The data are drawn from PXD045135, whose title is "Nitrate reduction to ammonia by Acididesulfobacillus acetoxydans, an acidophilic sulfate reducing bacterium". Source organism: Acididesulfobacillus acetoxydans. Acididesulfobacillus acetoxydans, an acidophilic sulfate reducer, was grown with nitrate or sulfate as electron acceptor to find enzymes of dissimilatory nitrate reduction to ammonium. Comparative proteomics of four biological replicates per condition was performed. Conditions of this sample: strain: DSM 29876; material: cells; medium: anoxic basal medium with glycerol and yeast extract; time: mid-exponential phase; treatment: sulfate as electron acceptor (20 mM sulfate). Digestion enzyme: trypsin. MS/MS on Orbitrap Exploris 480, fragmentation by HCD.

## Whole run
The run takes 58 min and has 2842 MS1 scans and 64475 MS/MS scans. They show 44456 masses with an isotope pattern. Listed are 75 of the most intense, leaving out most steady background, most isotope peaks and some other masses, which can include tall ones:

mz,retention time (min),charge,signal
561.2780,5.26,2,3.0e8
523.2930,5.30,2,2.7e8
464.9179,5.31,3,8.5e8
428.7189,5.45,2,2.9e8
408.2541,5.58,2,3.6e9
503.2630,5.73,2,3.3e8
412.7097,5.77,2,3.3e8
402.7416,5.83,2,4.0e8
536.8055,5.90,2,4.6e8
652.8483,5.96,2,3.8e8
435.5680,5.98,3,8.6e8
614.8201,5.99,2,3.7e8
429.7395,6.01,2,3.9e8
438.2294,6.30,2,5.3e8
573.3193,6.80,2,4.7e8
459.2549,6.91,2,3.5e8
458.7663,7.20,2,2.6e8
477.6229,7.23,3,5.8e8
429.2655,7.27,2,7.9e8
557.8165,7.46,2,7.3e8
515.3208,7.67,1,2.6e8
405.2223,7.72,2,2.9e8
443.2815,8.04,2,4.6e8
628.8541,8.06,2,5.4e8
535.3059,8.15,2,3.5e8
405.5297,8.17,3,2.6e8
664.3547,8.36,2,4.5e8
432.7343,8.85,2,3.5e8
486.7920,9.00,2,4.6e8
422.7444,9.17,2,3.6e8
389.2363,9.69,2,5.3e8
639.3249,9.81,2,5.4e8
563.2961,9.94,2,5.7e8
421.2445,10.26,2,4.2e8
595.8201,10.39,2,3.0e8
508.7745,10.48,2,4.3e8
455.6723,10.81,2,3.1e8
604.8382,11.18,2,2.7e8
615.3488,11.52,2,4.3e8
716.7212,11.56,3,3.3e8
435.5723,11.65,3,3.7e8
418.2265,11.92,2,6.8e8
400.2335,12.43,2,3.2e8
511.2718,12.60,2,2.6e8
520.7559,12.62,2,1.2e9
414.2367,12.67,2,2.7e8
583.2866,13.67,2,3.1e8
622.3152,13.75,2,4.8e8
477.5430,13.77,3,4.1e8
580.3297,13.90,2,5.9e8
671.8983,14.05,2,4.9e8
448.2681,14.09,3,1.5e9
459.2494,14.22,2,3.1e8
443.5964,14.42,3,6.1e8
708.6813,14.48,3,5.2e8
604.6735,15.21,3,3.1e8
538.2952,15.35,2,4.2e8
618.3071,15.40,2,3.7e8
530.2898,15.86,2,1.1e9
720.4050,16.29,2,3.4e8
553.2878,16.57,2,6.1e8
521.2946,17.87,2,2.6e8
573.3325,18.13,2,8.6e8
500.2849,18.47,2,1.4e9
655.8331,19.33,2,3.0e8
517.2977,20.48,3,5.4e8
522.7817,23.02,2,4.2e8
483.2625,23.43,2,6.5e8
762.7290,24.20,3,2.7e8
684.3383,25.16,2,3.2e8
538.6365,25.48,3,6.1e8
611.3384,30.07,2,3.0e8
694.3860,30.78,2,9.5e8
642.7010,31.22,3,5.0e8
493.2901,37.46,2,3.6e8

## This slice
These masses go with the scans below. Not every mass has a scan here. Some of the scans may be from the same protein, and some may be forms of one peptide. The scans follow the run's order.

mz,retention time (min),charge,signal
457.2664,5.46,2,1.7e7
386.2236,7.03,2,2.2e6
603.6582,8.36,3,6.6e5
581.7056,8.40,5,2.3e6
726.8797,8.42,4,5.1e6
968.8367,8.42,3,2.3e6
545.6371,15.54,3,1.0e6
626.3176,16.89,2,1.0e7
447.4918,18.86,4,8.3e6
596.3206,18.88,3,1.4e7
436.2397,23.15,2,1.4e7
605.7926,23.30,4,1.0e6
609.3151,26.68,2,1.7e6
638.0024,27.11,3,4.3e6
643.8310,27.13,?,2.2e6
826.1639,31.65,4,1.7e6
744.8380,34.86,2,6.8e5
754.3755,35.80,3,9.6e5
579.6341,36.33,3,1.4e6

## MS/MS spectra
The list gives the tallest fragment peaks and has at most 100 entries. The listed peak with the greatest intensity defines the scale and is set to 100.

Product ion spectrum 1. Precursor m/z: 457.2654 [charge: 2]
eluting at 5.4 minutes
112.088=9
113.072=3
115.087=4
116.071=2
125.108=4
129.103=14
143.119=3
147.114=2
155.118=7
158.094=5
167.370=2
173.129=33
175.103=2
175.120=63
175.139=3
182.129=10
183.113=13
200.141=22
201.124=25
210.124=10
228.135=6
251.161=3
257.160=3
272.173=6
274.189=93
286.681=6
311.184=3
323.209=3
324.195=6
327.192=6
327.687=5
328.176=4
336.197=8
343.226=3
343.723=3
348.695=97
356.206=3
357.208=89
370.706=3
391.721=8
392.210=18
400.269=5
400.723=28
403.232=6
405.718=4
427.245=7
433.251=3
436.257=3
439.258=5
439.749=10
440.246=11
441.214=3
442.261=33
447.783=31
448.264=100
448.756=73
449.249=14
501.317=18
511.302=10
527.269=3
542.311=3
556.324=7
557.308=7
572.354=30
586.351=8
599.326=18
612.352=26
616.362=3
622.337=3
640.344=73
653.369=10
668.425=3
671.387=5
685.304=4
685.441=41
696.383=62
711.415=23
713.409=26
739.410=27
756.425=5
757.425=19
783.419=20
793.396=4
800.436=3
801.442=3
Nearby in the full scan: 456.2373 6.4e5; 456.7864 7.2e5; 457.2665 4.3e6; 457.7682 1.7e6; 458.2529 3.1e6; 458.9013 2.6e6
Suggested sequence: LSPGREVR (99%)
Fragment assignments: imm(R-NH3) = 112.088 | y1-NH3 = 158.094 | a2 = 173.129 | y1 = 175.120 | b2-H2O = 183.113 | b2 = 201.124 | y2-NH3 = 257.160 | y2 = 274.189 | internal-PGR = 311.184 | y6-NH3++ = 348.695 | y6++ = 357.208 | y7-H2O++ = 391.721 | y7-NH3++ = 392.210 | y7++ = 400.723 | y3 = 403.232 | p-H2O++ = 448.264 | p-NH3++ = 448.756 | b5 = 511.302 | y4-NH3 = 542.311 | y5-NH3 = 599.326 | a6 = 612.352 | y5 = 616.362 | b6-H2O = 622.337 | b6 = 640.344 | y6-NH3 = 696.383 | a7 = 711.415 | y6 = 713.409 | b7 = 739.410 | y7-NH3 = 783.419 | y7 = 800.436
Looks chimeric with: QVLATKPR/2 at m/z 456.79, with b2 = 228.135 | y2 = 272.173 | y3 = 400.269 | y4 = 501.317 | y5 = 572.354 | y6 = 685.441

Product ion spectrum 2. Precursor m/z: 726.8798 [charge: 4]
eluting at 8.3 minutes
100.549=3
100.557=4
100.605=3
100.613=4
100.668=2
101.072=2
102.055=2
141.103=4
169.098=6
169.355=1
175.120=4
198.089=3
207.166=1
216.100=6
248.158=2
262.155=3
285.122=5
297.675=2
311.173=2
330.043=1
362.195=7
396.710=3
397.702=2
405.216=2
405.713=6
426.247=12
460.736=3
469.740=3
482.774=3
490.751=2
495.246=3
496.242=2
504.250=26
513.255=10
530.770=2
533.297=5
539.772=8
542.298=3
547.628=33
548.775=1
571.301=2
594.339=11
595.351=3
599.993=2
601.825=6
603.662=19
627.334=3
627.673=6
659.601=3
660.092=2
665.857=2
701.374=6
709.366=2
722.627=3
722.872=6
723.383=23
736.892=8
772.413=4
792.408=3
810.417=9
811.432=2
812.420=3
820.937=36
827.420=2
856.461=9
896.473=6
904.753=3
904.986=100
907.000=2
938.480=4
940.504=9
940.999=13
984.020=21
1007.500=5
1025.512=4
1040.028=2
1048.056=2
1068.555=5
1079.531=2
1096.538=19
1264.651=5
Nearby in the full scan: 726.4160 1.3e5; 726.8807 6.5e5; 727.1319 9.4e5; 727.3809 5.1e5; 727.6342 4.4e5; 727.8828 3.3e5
Suggested sequence: RAPTPAESQSAPAPAAAQHTPAPAARPER (99%)
Fragment assignments: imm(Q) = 101.072 | imm(E) = 102.055 | internal-AP-CO = 141.103 | internal-AP = 169.098 | y1 = 175.120 | internal-SQ-H2O = 198.089 | internal-SQ = 216.100 | b5++ = 262.155 | b6++ = 297.675 | internal-APAA = 311.173 | b7++ = 362.195 | b8-H2O++ = 396.710 | b8++ = 405.713 | b4 = 426.247 | b9-H2O++ = 460.736 | b9++ = 469.740 | y9++ = 482.774 | internal-PTPAE = 496.242 | b10-H2O++ = 504.250 | b10++ = 513.255 | y10++ = 533.297 | b11-H2O++ = 539.772 | y16+++ = 547.628 | b11++ = 548.775 | y17+++ = 571.301 | b6 = 594.339 | y11++ = 601.825 | y18+++ = 603.662 | y19+++ = 627.334 | y12++ = 665.857 | y13++ = 701.374 | p-NH3++++ = 722.627 | p-NH3++++ 13C = 722.872 | b7 = 723.383 | y14++ = 736.892 | y15++ = 772.413 | b8-H2O = 792.408 | b8 = 810.417 | y16-NH3++ = 812.420 | y16++ = 820.937 | y17++ = 856.461 | y18-NH3++ = 896.473 | y18++ = 904.986 | b9 = 938.480 | y19++ = 940.504 | y19++ 13C = 940.999 | y20++ = 984.020 | b10-H2O = 1007.500 | b10 = 1025.512 | y21++ = 1048.056 | a11 = 1068.555 | b11-NH3 = 1079.531 | b11 = 1096.538 | b13 = 1264.651

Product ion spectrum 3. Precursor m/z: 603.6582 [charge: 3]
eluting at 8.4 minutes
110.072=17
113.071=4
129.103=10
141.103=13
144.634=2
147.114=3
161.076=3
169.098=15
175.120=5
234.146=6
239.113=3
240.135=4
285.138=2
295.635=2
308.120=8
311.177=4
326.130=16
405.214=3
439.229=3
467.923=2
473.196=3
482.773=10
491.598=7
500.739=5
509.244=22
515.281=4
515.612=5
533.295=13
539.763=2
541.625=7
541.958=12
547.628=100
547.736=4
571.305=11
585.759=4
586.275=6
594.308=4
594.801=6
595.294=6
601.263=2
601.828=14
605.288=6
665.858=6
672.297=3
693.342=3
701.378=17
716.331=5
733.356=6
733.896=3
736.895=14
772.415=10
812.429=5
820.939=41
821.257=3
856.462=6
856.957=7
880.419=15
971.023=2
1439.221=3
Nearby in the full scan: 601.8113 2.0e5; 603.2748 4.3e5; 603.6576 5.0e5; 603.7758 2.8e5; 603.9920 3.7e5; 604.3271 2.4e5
Compared with scan 2, this peptide measures about 1095.54 Da lighter. Shared peaks include scan 2's y12++, y13++, y14++, y15++, y16++, y16+++, y17++ and y17+++.
Suggested sequence: PAPAAAQHTPAPAARPER (99%)
Fragment assignments: imm(H) = 110.072 | a2 = 141.103 | b2 = 169.098 | y1 = 175.120 | internal-APA = 240.135 | internal-APAA = 311.177 | y9++ = 482.773 | y15+++ = 515.281 | y15+++ 13C = 515.612 | y10++ = 533.295 | y16+++ = 547.628 | y17+++ = 571.305 | y11++ = 601.828 | y12++ = 665.858 | y13++ = 701.378 | y14++ = 736.895 | y15++ = 772.415 | y16-NH3++ = 812.429 | y16++ = 820.939 | y17++ = 856.462 | y17++ 13C = 856.957

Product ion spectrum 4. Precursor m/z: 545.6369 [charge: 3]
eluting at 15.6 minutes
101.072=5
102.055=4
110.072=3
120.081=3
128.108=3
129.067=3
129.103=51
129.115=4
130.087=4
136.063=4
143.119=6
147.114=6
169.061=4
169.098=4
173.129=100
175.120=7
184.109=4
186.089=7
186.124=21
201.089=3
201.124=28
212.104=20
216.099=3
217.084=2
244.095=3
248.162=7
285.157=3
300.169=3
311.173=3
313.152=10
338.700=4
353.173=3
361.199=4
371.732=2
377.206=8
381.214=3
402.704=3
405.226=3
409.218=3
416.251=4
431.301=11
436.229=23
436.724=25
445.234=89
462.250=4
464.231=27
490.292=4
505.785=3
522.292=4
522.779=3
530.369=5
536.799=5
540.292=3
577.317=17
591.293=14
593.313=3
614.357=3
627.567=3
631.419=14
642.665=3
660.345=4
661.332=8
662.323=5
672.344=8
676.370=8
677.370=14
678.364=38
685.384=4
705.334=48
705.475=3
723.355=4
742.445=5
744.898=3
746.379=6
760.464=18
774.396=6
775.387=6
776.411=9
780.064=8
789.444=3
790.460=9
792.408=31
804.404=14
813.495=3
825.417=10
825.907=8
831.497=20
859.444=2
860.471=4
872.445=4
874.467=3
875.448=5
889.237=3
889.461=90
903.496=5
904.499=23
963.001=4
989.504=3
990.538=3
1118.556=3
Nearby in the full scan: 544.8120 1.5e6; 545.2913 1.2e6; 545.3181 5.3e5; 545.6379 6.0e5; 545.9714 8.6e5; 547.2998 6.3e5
Suggested sequence: RFTGENVAETVGKVK (99%)
Fragment assignments: imm(E) = 102.055 | imm(F) = 120.081 | y1-H2O = 129.103 | a1 = 129.115 | y1-NH3 = 130.087 | y1 = 147.114 | b6++ = 353.173 | y7-H2O++ = 371.732 | b7++ = 402.704 | b3 = 405.226 | y8++ = 416.251 | y4 = 431.301 | b4 = 462.250 | y5 = 530.369 | b5 = 591.293 | y6 = 631.419 | b6 = 705.334 | y7-H2O = 742.445 | b14++ = 744.898 | y7 = 760.464 | a7 = 776.411 | b7 = 804.404 | y8-H2O = 813.495 | y8 = 831.497 | b8 = 875.448
Looks chimeric with: GKNIWLETK/2 at m/z 544.81, with b2 = 186.124 | y2 = 248.162 | b3 = 300.169 | y3 = 377.206 | y4 = 490.292 | y5 = 676.370 | y7 = 903.496

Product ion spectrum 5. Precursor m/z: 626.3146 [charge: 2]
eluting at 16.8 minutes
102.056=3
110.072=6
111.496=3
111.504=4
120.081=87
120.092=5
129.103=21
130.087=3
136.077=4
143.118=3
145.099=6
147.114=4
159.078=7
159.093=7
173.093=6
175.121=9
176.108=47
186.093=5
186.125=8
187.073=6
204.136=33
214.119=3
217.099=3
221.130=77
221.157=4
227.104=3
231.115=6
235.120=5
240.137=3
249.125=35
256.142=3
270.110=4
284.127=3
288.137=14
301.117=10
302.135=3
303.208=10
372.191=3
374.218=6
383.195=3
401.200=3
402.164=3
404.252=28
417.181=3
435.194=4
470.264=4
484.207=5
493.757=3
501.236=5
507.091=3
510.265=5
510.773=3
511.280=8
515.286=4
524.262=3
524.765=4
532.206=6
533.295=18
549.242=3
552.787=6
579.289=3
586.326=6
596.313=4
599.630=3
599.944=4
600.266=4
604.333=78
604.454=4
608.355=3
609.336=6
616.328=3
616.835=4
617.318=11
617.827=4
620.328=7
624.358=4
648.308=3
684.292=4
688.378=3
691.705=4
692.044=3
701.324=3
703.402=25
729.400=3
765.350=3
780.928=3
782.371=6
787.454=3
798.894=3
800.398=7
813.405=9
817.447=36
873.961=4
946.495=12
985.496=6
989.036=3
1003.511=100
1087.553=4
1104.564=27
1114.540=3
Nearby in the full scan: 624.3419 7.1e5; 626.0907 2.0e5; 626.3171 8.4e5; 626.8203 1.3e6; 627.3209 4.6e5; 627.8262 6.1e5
Suggested sequence: FTGENVAETVGK (99%)
Fragment assignments: imm(E) = 102.056 | imm(F) = 120.081 | y1-H2O = 129.103 | y1-NH3 = 130.087 | y1 = 147.114 | internal-TG = 159.078 | y2-H2O = 186.125 | internal-GE = 187.073 | y2 = 204.136 | internal-NV = 214.119 | a2 = 221.130 | b2-H2O = 231.115 | b2 = 249.125 | internal-AET-H2O = 284.127 | b3-H2O = 288.137 | internal-GEN = 301.117 | internal-AET = 302.135 | y3 = 303.208 | internal-TGEN = 402.164 | y4 = 404.252 | b4-H2O = 417.181 | b4 = 435.194 | y5-H2O = 515.286 | b5-NH3 = 532.206 | y5 = 533.295 | b5 = 549.242 | y11++ = 552.787 | y6-H2O = 586.326 | y6 = 604.333 | p-H2O++ = 617.318 | b6 = 648.308 | b7-H2O = 701.324 | y7 = 703.402 | y8 = 817.447 | y9 = 946.495 | y10-H2O = 985.496 | y10 = 1003.511 | y11 = 1104.564

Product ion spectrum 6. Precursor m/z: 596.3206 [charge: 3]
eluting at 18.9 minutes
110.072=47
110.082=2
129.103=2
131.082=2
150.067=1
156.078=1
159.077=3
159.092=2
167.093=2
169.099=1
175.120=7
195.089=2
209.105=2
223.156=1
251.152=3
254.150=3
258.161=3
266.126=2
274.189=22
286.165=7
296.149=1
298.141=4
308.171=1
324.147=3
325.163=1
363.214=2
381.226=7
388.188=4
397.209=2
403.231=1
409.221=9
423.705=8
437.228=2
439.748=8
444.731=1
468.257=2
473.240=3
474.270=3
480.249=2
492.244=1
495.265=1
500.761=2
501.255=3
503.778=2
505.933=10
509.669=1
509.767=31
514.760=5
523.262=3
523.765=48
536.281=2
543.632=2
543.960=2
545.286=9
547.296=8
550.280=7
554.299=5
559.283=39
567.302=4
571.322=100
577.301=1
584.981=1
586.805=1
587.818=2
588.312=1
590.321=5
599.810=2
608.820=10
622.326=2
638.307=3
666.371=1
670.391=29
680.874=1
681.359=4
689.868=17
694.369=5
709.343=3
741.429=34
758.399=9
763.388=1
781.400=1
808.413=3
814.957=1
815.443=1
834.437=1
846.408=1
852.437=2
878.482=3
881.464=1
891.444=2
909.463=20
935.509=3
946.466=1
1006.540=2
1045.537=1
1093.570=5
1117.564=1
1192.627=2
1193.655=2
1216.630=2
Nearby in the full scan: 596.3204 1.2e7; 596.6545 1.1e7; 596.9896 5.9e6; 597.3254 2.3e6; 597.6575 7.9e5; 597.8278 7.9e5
Suggested sequence: GTLHWVSAGHAVPAEVR (99%)
Fragment assignments: imm(H) = 110.072 | a2 = 131.082 | b2 = 159.077 | imm(W) = 159.092 | internal-GH-CO = 167.093 | internal-PA = 169.099 | y1 = 175.120 | internal-GH = 195.089 | internal-HA = 209.105 | internal-LH-CO = 223.156 | internal-LH = 251.152 | b3-H2O = 254.150 | internal-AGH = 266.126 | y2 = 274.189 | y5++ = 286.165 | internal-PAE = 298.141 | internal-HAV = 308.171 | internal-HW = 324.147 | a4 = 381.226 | internal-VPAE = 397.209 | y3 = 403.231 | b4 = 409.221 | y8++ = 439.748 | y9++ = 468.257 | y4 = 474.270 | y10-NH3++ = 495.265 | y10++ = 503.778 | y14+++ = 505.933 | b10-H2O++ = 514.760 | b10++ = 523.765 | y15+++ = 543.632 | y11++ = 547.296 | b11-H2O++ = 550.280 | y5-NH3 = 554.299 | b11++ = 559.283 | y5 = 571.322 | y12-H2O++ = 587.818 | y12-NH3++ = 588.312 | p-H2O+++ = 590.321 | b12-H2O++ = 599.810 | b12++ = 608.820 | a6 = 666.371 | y6 = 670.391 | y13-NH3++ = 681.359 | y13++ = 689.868 | b6 = 694.369 | y7 = 741.429 | y14++ = 758.399 | b7-H2O = 763.388 | b7 = 781.400 | b8-H2O = 834.437 | b8 = 852.437 | y8 = 878.482 | a9 = 881.464 | b9-H2O = 891.444 | b9 = 909.463 | y9 = 935.509 | y10 = 1006.540 | y11 = 1093.570 | b11 = 1117.564 | b12 = 1216.630

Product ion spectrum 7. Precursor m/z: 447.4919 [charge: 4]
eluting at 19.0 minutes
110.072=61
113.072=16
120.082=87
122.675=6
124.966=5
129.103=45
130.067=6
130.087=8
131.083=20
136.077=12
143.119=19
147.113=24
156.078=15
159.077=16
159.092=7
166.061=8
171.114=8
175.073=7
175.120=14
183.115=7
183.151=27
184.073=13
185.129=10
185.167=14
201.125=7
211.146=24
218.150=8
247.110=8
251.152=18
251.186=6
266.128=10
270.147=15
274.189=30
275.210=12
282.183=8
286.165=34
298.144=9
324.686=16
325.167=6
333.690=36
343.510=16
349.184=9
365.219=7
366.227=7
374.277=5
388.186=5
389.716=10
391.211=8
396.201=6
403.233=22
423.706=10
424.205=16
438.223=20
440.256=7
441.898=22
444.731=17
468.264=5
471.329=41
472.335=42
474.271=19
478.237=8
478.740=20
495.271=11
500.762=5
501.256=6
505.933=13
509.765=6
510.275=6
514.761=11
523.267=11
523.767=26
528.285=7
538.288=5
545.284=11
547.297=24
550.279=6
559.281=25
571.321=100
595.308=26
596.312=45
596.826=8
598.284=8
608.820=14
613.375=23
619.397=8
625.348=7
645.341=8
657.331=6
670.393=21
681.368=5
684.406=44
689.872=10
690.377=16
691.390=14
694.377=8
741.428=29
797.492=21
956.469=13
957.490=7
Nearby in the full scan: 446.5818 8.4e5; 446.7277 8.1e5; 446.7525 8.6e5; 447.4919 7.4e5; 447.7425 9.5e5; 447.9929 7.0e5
Same neutral mass as scan 6, in a different charge state and at about the same time. Shared peaks include that scan's y5, y5++, y6, y7, y9++, y11++, y13++ and y14+++.
Suggested sequence: GTLHWVSAGHAVPAEVR (99%)
Fragment assignments: imm(H) = 110.072 | a2 = 131.083 | b2 = 159.077 | imm(W) = 159.092 | y1 = 175.120 | internal-AGH = 266.128 | y2 = 274.189 | y5++ = 286.165 | internal-PAE = 298.144 | b4-H2O = 391.211 | y3 = 403.233 | y9++ = 468.264 | y4 = 474.271 | y10-NH3++ = 495.271 | y14+++ = 505.933 | b10-H2O++ = 514.761 | b10++ = 523.767 | b16+++ = 538.288 | y11++ = 547.297 | b11-H2O++ = 550.279 | b11++ = 559.281 | y5 = 571.321 | b5 = 595.308 | y12++ = 596.826 | b12++ = 608.820 | y6 = 670.393 | y13-NH3++ = 681.368 | y13++ = 689.872 | y13++ 13C = 690.377 | b6 = 694.377 | y7 = 741.428

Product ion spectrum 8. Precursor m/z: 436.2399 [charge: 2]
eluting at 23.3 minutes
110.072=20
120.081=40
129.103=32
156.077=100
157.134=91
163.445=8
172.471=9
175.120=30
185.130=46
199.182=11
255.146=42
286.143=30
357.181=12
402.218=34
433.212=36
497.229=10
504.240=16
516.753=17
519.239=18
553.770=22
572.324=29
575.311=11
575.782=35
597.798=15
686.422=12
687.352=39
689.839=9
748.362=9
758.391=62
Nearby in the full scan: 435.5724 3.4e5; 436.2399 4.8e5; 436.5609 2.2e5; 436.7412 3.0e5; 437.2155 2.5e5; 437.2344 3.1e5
Suggested sequence: IADGIFVH (99%)
Fragment assignments: imm(H) = 110.072 | imm(F) = 120.081 | y1 = 156.077 | a2 = 157.134 | b2 = 185.130 | y2 = 255.146 | internal-DGI = 286.143 | b4 = 357.181 | y3 = 402.218 | internal-DGIF = 433.212 | y5 = 572.324 | y6 = 687.352 | y7 = 758.391

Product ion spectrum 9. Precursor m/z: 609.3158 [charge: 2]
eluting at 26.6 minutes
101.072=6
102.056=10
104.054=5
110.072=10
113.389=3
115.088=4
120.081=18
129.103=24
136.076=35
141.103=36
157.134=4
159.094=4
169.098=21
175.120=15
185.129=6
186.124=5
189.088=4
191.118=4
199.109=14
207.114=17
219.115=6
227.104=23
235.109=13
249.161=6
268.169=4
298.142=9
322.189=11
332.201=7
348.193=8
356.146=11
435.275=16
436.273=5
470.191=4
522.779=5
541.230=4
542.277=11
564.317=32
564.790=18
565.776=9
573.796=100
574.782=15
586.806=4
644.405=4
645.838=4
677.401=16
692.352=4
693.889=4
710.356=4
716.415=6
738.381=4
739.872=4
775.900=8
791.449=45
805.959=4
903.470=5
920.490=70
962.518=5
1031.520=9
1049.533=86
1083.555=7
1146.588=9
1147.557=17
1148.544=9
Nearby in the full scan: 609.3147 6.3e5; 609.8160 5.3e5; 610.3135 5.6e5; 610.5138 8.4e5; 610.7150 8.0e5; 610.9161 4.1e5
Suggested sequence: APEENLELFR (99%)
Fragment assignments: imm(E) = 102.056 | imm(F) = 120.081 | a2 = 141.103 | b2 = 169.098 | y1 = 175.120 | internal-PE-CO = 199.109 | internal-PE = 227.104 | b3 = 298.142 | y2 = 322.189 | internal-PEE = 356.146 | y3 = 435.275 | internal-PEEN = 470.191 | b5 = 541.230 | y4 = 564.317 | y9-H2O++ = 564.790 | y9++ = 573.796 | y5 = 677.401 | y6 = 791.449 | y7-NH3 = 903.470 | y7 = 920.490 | y8-H2O = 1031.520 | y8 = 1049.533 | y9 = 1146.588

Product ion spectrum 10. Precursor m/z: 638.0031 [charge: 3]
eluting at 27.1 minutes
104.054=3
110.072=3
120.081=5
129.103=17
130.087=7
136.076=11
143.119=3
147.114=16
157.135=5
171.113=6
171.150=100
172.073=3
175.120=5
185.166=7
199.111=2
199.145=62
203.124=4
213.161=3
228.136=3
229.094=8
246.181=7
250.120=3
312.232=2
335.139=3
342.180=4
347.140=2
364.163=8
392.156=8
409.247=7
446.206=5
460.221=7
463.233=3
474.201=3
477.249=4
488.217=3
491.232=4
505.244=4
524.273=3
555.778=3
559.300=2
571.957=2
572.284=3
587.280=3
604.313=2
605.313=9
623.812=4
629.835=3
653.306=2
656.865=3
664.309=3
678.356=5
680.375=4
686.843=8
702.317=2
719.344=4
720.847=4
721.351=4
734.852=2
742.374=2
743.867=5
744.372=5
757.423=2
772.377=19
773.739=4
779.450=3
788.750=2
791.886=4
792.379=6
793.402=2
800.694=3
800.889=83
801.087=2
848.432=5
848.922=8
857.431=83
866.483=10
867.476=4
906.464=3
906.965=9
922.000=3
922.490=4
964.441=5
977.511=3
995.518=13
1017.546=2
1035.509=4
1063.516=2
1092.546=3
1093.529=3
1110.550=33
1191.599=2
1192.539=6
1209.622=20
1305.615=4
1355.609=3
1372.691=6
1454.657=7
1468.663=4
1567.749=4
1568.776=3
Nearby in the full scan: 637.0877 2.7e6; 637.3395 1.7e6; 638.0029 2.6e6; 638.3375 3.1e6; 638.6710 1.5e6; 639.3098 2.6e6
Suggested sequence: VVIGGNYVDESVRDYVK (99%)
Fragment assignments: y1-H2O = 129.103 | y1-NH3 = 130.087 | imm(Y) = 136.076 | internal-IG-CO = 143.119 | y1 = 147.114 | internal-IG = 171.113 | a2 = 171.150 | internal-GN = 172.073 | internal-VI-CO = 185.166 | b2 = 199.145 | internal-VI = 213.161 | internal-IGG = 228.136 | internal-GGN = 229.094 | y2 = 246.181 | b3 = 312.232 | internal-GNY = 335.139 | internal-IGGN = 342.180 | internal-GGNY = 392.156 | y3 = 409.247 | y4 = 524.273 | y9++ = 555.778 | y15+++ = 571.957 | y10++ = 605.313 | y5 = 680.375 | y11++ = 686.843 | y12++ = 743.867 | y12++ 13C = 744.372 | y13++ = 772.377 | y6 = 779.450 | y14-H2O++ = 791.886 | y14-NH3++ = 792.379 | y14++ = 800.889 | y15-H2O++ = 848.432 | y15-NH3++ = 848.922 | y15++ = 857.431 | y7 = 866.483 | y16++ = 906.965 | y8-H2O = 977.511 | y8 = 995.518 | y9-H2O = 1092.546 | y9-NH3 = 1093.529 | y9 = 1110.550 | y10-H2O = 1191.599 | y10 = 1209.622 | y11 = 1372.691

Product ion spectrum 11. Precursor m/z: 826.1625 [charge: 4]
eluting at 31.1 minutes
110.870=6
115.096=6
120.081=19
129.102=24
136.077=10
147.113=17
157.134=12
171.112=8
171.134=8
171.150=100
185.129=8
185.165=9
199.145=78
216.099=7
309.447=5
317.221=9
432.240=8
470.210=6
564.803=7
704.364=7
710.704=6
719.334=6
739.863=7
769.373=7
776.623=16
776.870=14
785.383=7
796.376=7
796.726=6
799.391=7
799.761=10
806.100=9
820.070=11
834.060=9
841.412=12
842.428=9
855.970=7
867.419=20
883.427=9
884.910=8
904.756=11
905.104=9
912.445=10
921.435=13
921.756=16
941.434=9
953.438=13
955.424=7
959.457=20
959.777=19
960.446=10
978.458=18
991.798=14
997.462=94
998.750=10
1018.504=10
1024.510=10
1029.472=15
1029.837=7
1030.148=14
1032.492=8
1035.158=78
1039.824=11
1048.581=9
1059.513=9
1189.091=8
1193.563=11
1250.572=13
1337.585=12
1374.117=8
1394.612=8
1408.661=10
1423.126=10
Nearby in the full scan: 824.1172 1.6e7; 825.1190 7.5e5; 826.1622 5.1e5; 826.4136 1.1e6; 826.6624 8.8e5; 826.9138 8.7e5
Relative to scan 10, the neutral mass is about 1389.63 Da heavier. Shared peaks include that scan's b2 and y1. Moved by the same mass, divided by the ion's charge: that scan's y9++ to 1250.572 (y22++ here), y15+++ to 1035.158 (y28+++ here).
Suggested sequence: VVIGGNYVDESVRDYVKADYFAHNASDAVK (99%)
Fragment assignments: imm(F) = 120.081 | y1-H2O = 129.102 | imm(Y) = 136.077 | y1 = 147.113 | internal-IG = 171.112 | a2 = 171.150 | b2 = 199.145 | y3 = 317.221 | y4 = 432.240 | y13+++ = 470.210 | y7 = 704.364 | y28++++ = 776.623 | y28++++ 13C = 776.870 | y22+++ = 834.060 | y8 = 841.412 | b16++ = 883.427 | b24+++ = 904.756 | y9 = 912.445 | y24+++ = 921.435 | y25+++ = 959.457 | y26+++ = 978.458 | y27+++ = 997.462 | b10-NH3 = 1029.472 | y28+++ = 1035.158 | y10 = 1059.513 | y22++ = 1250.572 | y12 = 1337.585 | y13 = 1408.661

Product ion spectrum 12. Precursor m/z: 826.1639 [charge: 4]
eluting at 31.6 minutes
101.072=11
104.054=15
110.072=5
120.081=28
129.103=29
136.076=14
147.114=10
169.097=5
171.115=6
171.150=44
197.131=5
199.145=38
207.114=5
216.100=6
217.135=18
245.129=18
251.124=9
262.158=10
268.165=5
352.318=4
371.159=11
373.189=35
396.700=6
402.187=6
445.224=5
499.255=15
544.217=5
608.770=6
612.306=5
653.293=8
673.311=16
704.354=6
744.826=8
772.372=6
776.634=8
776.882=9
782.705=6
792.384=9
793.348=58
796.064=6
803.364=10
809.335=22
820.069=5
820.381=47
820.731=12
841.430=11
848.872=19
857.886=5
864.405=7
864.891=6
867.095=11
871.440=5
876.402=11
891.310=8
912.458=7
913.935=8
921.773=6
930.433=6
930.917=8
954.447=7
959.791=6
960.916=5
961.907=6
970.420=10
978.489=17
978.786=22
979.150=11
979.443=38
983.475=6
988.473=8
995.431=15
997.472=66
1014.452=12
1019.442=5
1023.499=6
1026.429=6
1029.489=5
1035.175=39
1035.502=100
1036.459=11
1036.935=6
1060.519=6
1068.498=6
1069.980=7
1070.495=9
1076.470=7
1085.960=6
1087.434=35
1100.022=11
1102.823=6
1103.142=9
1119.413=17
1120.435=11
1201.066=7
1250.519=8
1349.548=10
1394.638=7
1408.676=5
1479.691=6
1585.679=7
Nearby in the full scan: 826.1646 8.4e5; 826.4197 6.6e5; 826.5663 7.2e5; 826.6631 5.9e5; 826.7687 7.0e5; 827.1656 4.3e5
The same precursor as scan 11. Shared peaks include that scan's y1, y7, y8, y9, y13, y27+++, y28+++ and y28++++.
Suggested sequence: VVIGGNYVDESVRDYVKADYFAHNASDAVK (90%)
Fragment assignments: imm(H) = 110.072 | imm(F) = 120.081 | y1-H2O = 129.103 | imm(Y) = 136.076 | y1 = 147.114 | a2 = 171.150 | b2 = 199.145 | y7 = 704.354 | y28++++ = 776.634 | y28++++ 13C = 776.882 | y8 = 841.430 | y23+++ = 867.095 | y9 = 912.458 | y27+++ = 997.472 | b10-NH3 = 1029.489 | y28+++ = 1035.175 | y18++ = 1035.502 | y13 = 1408.676

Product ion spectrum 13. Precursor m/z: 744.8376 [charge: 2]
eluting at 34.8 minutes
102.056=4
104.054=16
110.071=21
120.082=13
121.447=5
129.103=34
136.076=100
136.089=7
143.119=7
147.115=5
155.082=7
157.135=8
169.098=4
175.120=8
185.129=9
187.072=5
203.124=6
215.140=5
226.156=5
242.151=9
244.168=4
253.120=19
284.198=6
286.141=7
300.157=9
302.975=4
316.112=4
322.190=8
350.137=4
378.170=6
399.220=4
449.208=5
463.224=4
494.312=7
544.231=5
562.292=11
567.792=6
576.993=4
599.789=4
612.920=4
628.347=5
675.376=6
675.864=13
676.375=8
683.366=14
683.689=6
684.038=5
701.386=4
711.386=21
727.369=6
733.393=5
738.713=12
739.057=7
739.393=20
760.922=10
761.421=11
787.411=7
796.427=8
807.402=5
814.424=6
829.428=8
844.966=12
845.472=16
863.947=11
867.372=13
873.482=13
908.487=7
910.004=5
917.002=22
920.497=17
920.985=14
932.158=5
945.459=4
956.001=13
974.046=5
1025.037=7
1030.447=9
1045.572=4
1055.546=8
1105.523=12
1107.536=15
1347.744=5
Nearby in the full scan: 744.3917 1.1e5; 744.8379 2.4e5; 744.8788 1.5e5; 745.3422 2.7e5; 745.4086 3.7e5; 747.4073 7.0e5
Suggested sequence: LADYVLGEEDMYA (99%)
Fragment assignments: imm(E) = 102.056 | imm(M) = 104.054 | imm(Y) = 136.076 | a2 = 157.135 | b2 = 185.129 | y2 = 253.120 | b3 = 300.157 | internal-ADY = 350.137 | internal-DYV = 378.170 | internal-ADYV = 449.208 | b4 = 463.224 | b5 = 562.292 | b6 = 675.376 | b10 = 1105.523

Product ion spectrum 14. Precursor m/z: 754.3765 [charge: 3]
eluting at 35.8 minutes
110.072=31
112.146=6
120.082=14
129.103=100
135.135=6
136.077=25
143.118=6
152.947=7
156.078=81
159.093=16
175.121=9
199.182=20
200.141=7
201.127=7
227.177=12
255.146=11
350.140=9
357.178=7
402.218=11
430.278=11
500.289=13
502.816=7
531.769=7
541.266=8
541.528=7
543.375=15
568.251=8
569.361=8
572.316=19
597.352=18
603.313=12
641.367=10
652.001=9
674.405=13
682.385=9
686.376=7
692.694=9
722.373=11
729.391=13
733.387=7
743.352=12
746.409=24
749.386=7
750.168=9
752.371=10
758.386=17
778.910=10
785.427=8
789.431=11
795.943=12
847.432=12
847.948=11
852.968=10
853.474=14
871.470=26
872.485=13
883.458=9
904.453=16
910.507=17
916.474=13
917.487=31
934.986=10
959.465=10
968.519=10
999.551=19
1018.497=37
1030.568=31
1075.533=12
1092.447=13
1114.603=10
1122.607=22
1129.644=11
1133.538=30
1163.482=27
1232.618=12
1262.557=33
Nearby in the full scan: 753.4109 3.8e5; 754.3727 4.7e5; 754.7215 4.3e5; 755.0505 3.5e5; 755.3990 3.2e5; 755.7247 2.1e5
Against scan 8, the neutral mass is about 1389.64 Da heavier. Recurring here: scan 8's y1, y2, y3, y5 and y7.
Suggested sequence: ADYFAHNASDAVKIADGIFVH (99%)
Fragment assignments: imm(H) = 110.072 | imm(F) = 120.082 | imm(Y) = 136.077 | y1 = 156.078 | y2 = 255.146 | b3 = 350.140 | internal-IADG = 357.178 | y3 = 402.218 | y9++ = 500.289 | b5 = 568.251 | y5 = 572.316 | y13++ = 686.376 | b14-H2O++ = 743.352 | b14++ = 752.371 | y7 = 758.386 | y15++ = 778.910 | y16++ = 847.432 | y8-H2O = 853.474 | y8 = 871.470 | y9 = 999.551 | b10 = 1092.447 | b11 = 1163.482 | b12 = 1262.557

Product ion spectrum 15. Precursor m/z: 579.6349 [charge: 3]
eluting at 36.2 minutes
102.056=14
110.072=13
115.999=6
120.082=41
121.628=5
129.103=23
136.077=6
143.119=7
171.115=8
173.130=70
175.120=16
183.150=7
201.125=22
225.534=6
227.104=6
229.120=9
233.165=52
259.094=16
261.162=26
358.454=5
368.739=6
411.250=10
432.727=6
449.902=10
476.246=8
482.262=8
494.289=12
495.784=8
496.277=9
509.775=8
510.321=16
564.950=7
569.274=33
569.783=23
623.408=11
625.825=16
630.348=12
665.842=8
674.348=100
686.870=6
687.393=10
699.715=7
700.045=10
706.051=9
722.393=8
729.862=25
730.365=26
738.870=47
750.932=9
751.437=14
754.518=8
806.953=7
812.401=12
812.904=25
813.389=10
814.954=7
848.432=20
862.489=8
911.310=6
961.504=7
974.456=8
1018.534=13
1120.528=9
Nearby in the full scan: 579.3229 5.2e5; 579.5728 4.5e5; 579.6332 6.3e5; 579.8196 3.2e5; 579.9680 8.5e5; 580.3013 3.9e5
Suggested sequence: LFEPIWNDLDRYR (99%)
Fragment assignments: imm(E) = 102.056 | imm(F) = 120.082 | imm(Y) = 136.077 | y1 = 175.120 | internal-DL-CO = 201.125 | internal-EP = 227.104 | internal-DL = 229.120 | a2 = 233.165 | b2 = 261.162 | y10+++ = 449.902 | y7++ = 476.246 | y3 = 494.289 | y8++ = 569.274 | y9++ = 625.825 | y10-NH3++ = 665.842 | y10++ = 674.348 | y5 = 722.393 | y11-H2O++ = 729.862 | y11-NH3++ = 730.365 | y11++ = 738.870 | y12++ = 812.401 | y8-NH3 = 1120.528

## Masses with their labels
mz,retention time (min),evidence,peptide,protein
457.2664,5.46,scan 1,LSPGREVR,glnS
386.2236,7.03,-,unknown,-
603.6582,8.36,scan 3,PAPAAAQHTPAPAARPER,Flagellar biosynthesis protein FlhF (A0A8S0WHW0)
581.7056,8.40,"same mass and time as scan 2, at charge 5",RAPTPAESQSAPAPAAAQHTPAPAARPER,Flagellar biosynthesis protein FlhF (A0A8S0WHW0)
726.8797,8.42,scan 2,RAPTPAESQSAPAPAAAQHTPAPAARPER,Flagellar biosynthesis protein FlhF (A0A8S0WHW0)
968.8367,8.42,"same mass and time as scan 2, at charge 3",RAPTPAESQSAPAPAAAQHTPAPAARPER,Flagellar biosynthesis protein FlhF (A0A8S0WHW0)
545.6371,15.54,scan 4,RFTGENVAETVGKVK,Flagellar biosynthesis protein FlhF (A0A8S0WHW0)
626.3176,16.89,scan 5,FTGENVAETVGK,Flagellar biosynthesis protein FlhF (A0A8S0WHW0)
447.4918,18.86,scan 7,GTLHWVSAGHAVPAEVR,glnS
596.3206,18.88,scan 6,GTLHWVSAGHAVPAEVR,glnS
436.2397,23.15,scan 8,IADGIFVH,Cobalamin (Vitamin B12)-binding domain protein (A0A8S0W7H8)
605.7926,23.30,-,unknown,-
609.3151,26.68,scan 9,APEENLELFR,glnS
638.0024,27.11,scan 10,VVIGGNYVDESVRDYVK,Cobalamin (Vitamin B12)-binding domain protein (A0A8S0W7H8)
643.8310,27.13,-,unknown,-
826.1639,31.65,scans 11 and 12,VVIGGNYVDESVRDYVKADYFAHNASDAVK,Cobalamin (Vitamin B12)-binding domain protein (A0A8S0W7H8)
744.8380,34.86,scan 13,LADYVLGEEDMYA,Flagellar biosynthesis protein FlhF (A0A8S0WHW0)
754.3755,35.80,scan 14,ADYFAHNASDAVKIADGIFVH,Cobalamin (Vitamin B12)-binding domain protein (A0A8S0W7H8)
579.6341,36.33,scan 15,LFEPIWNDLDRYR,Hsp20/alpha crystallin family (A0A8S0X6J1)

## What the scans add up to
- Scans 1, 6, 7 and 9: 3 peptides of Glutamine--tRNA ligase (glnS, A0A8S0VX68). These scans cover residues 159-168, 414-421 and 466-482 of its 573 residues.
- Scans 2, 3, 4, 5 and 13: 5 peptides of Flagellar biosynthesis protein FlhF (DEACI_0254, A0A8S0WHW0). These scans cover residues 5-19, 93-121 and 418-430 of its 430 residues.
- Scans 8, 10, 11, 12 and 14: 4 peptides of Cobalamin (Vitamin B12)-binding domain protein (DEACI_1432, A0A8S0W7H8). These scans cover residues 172-209 of its 209 residues.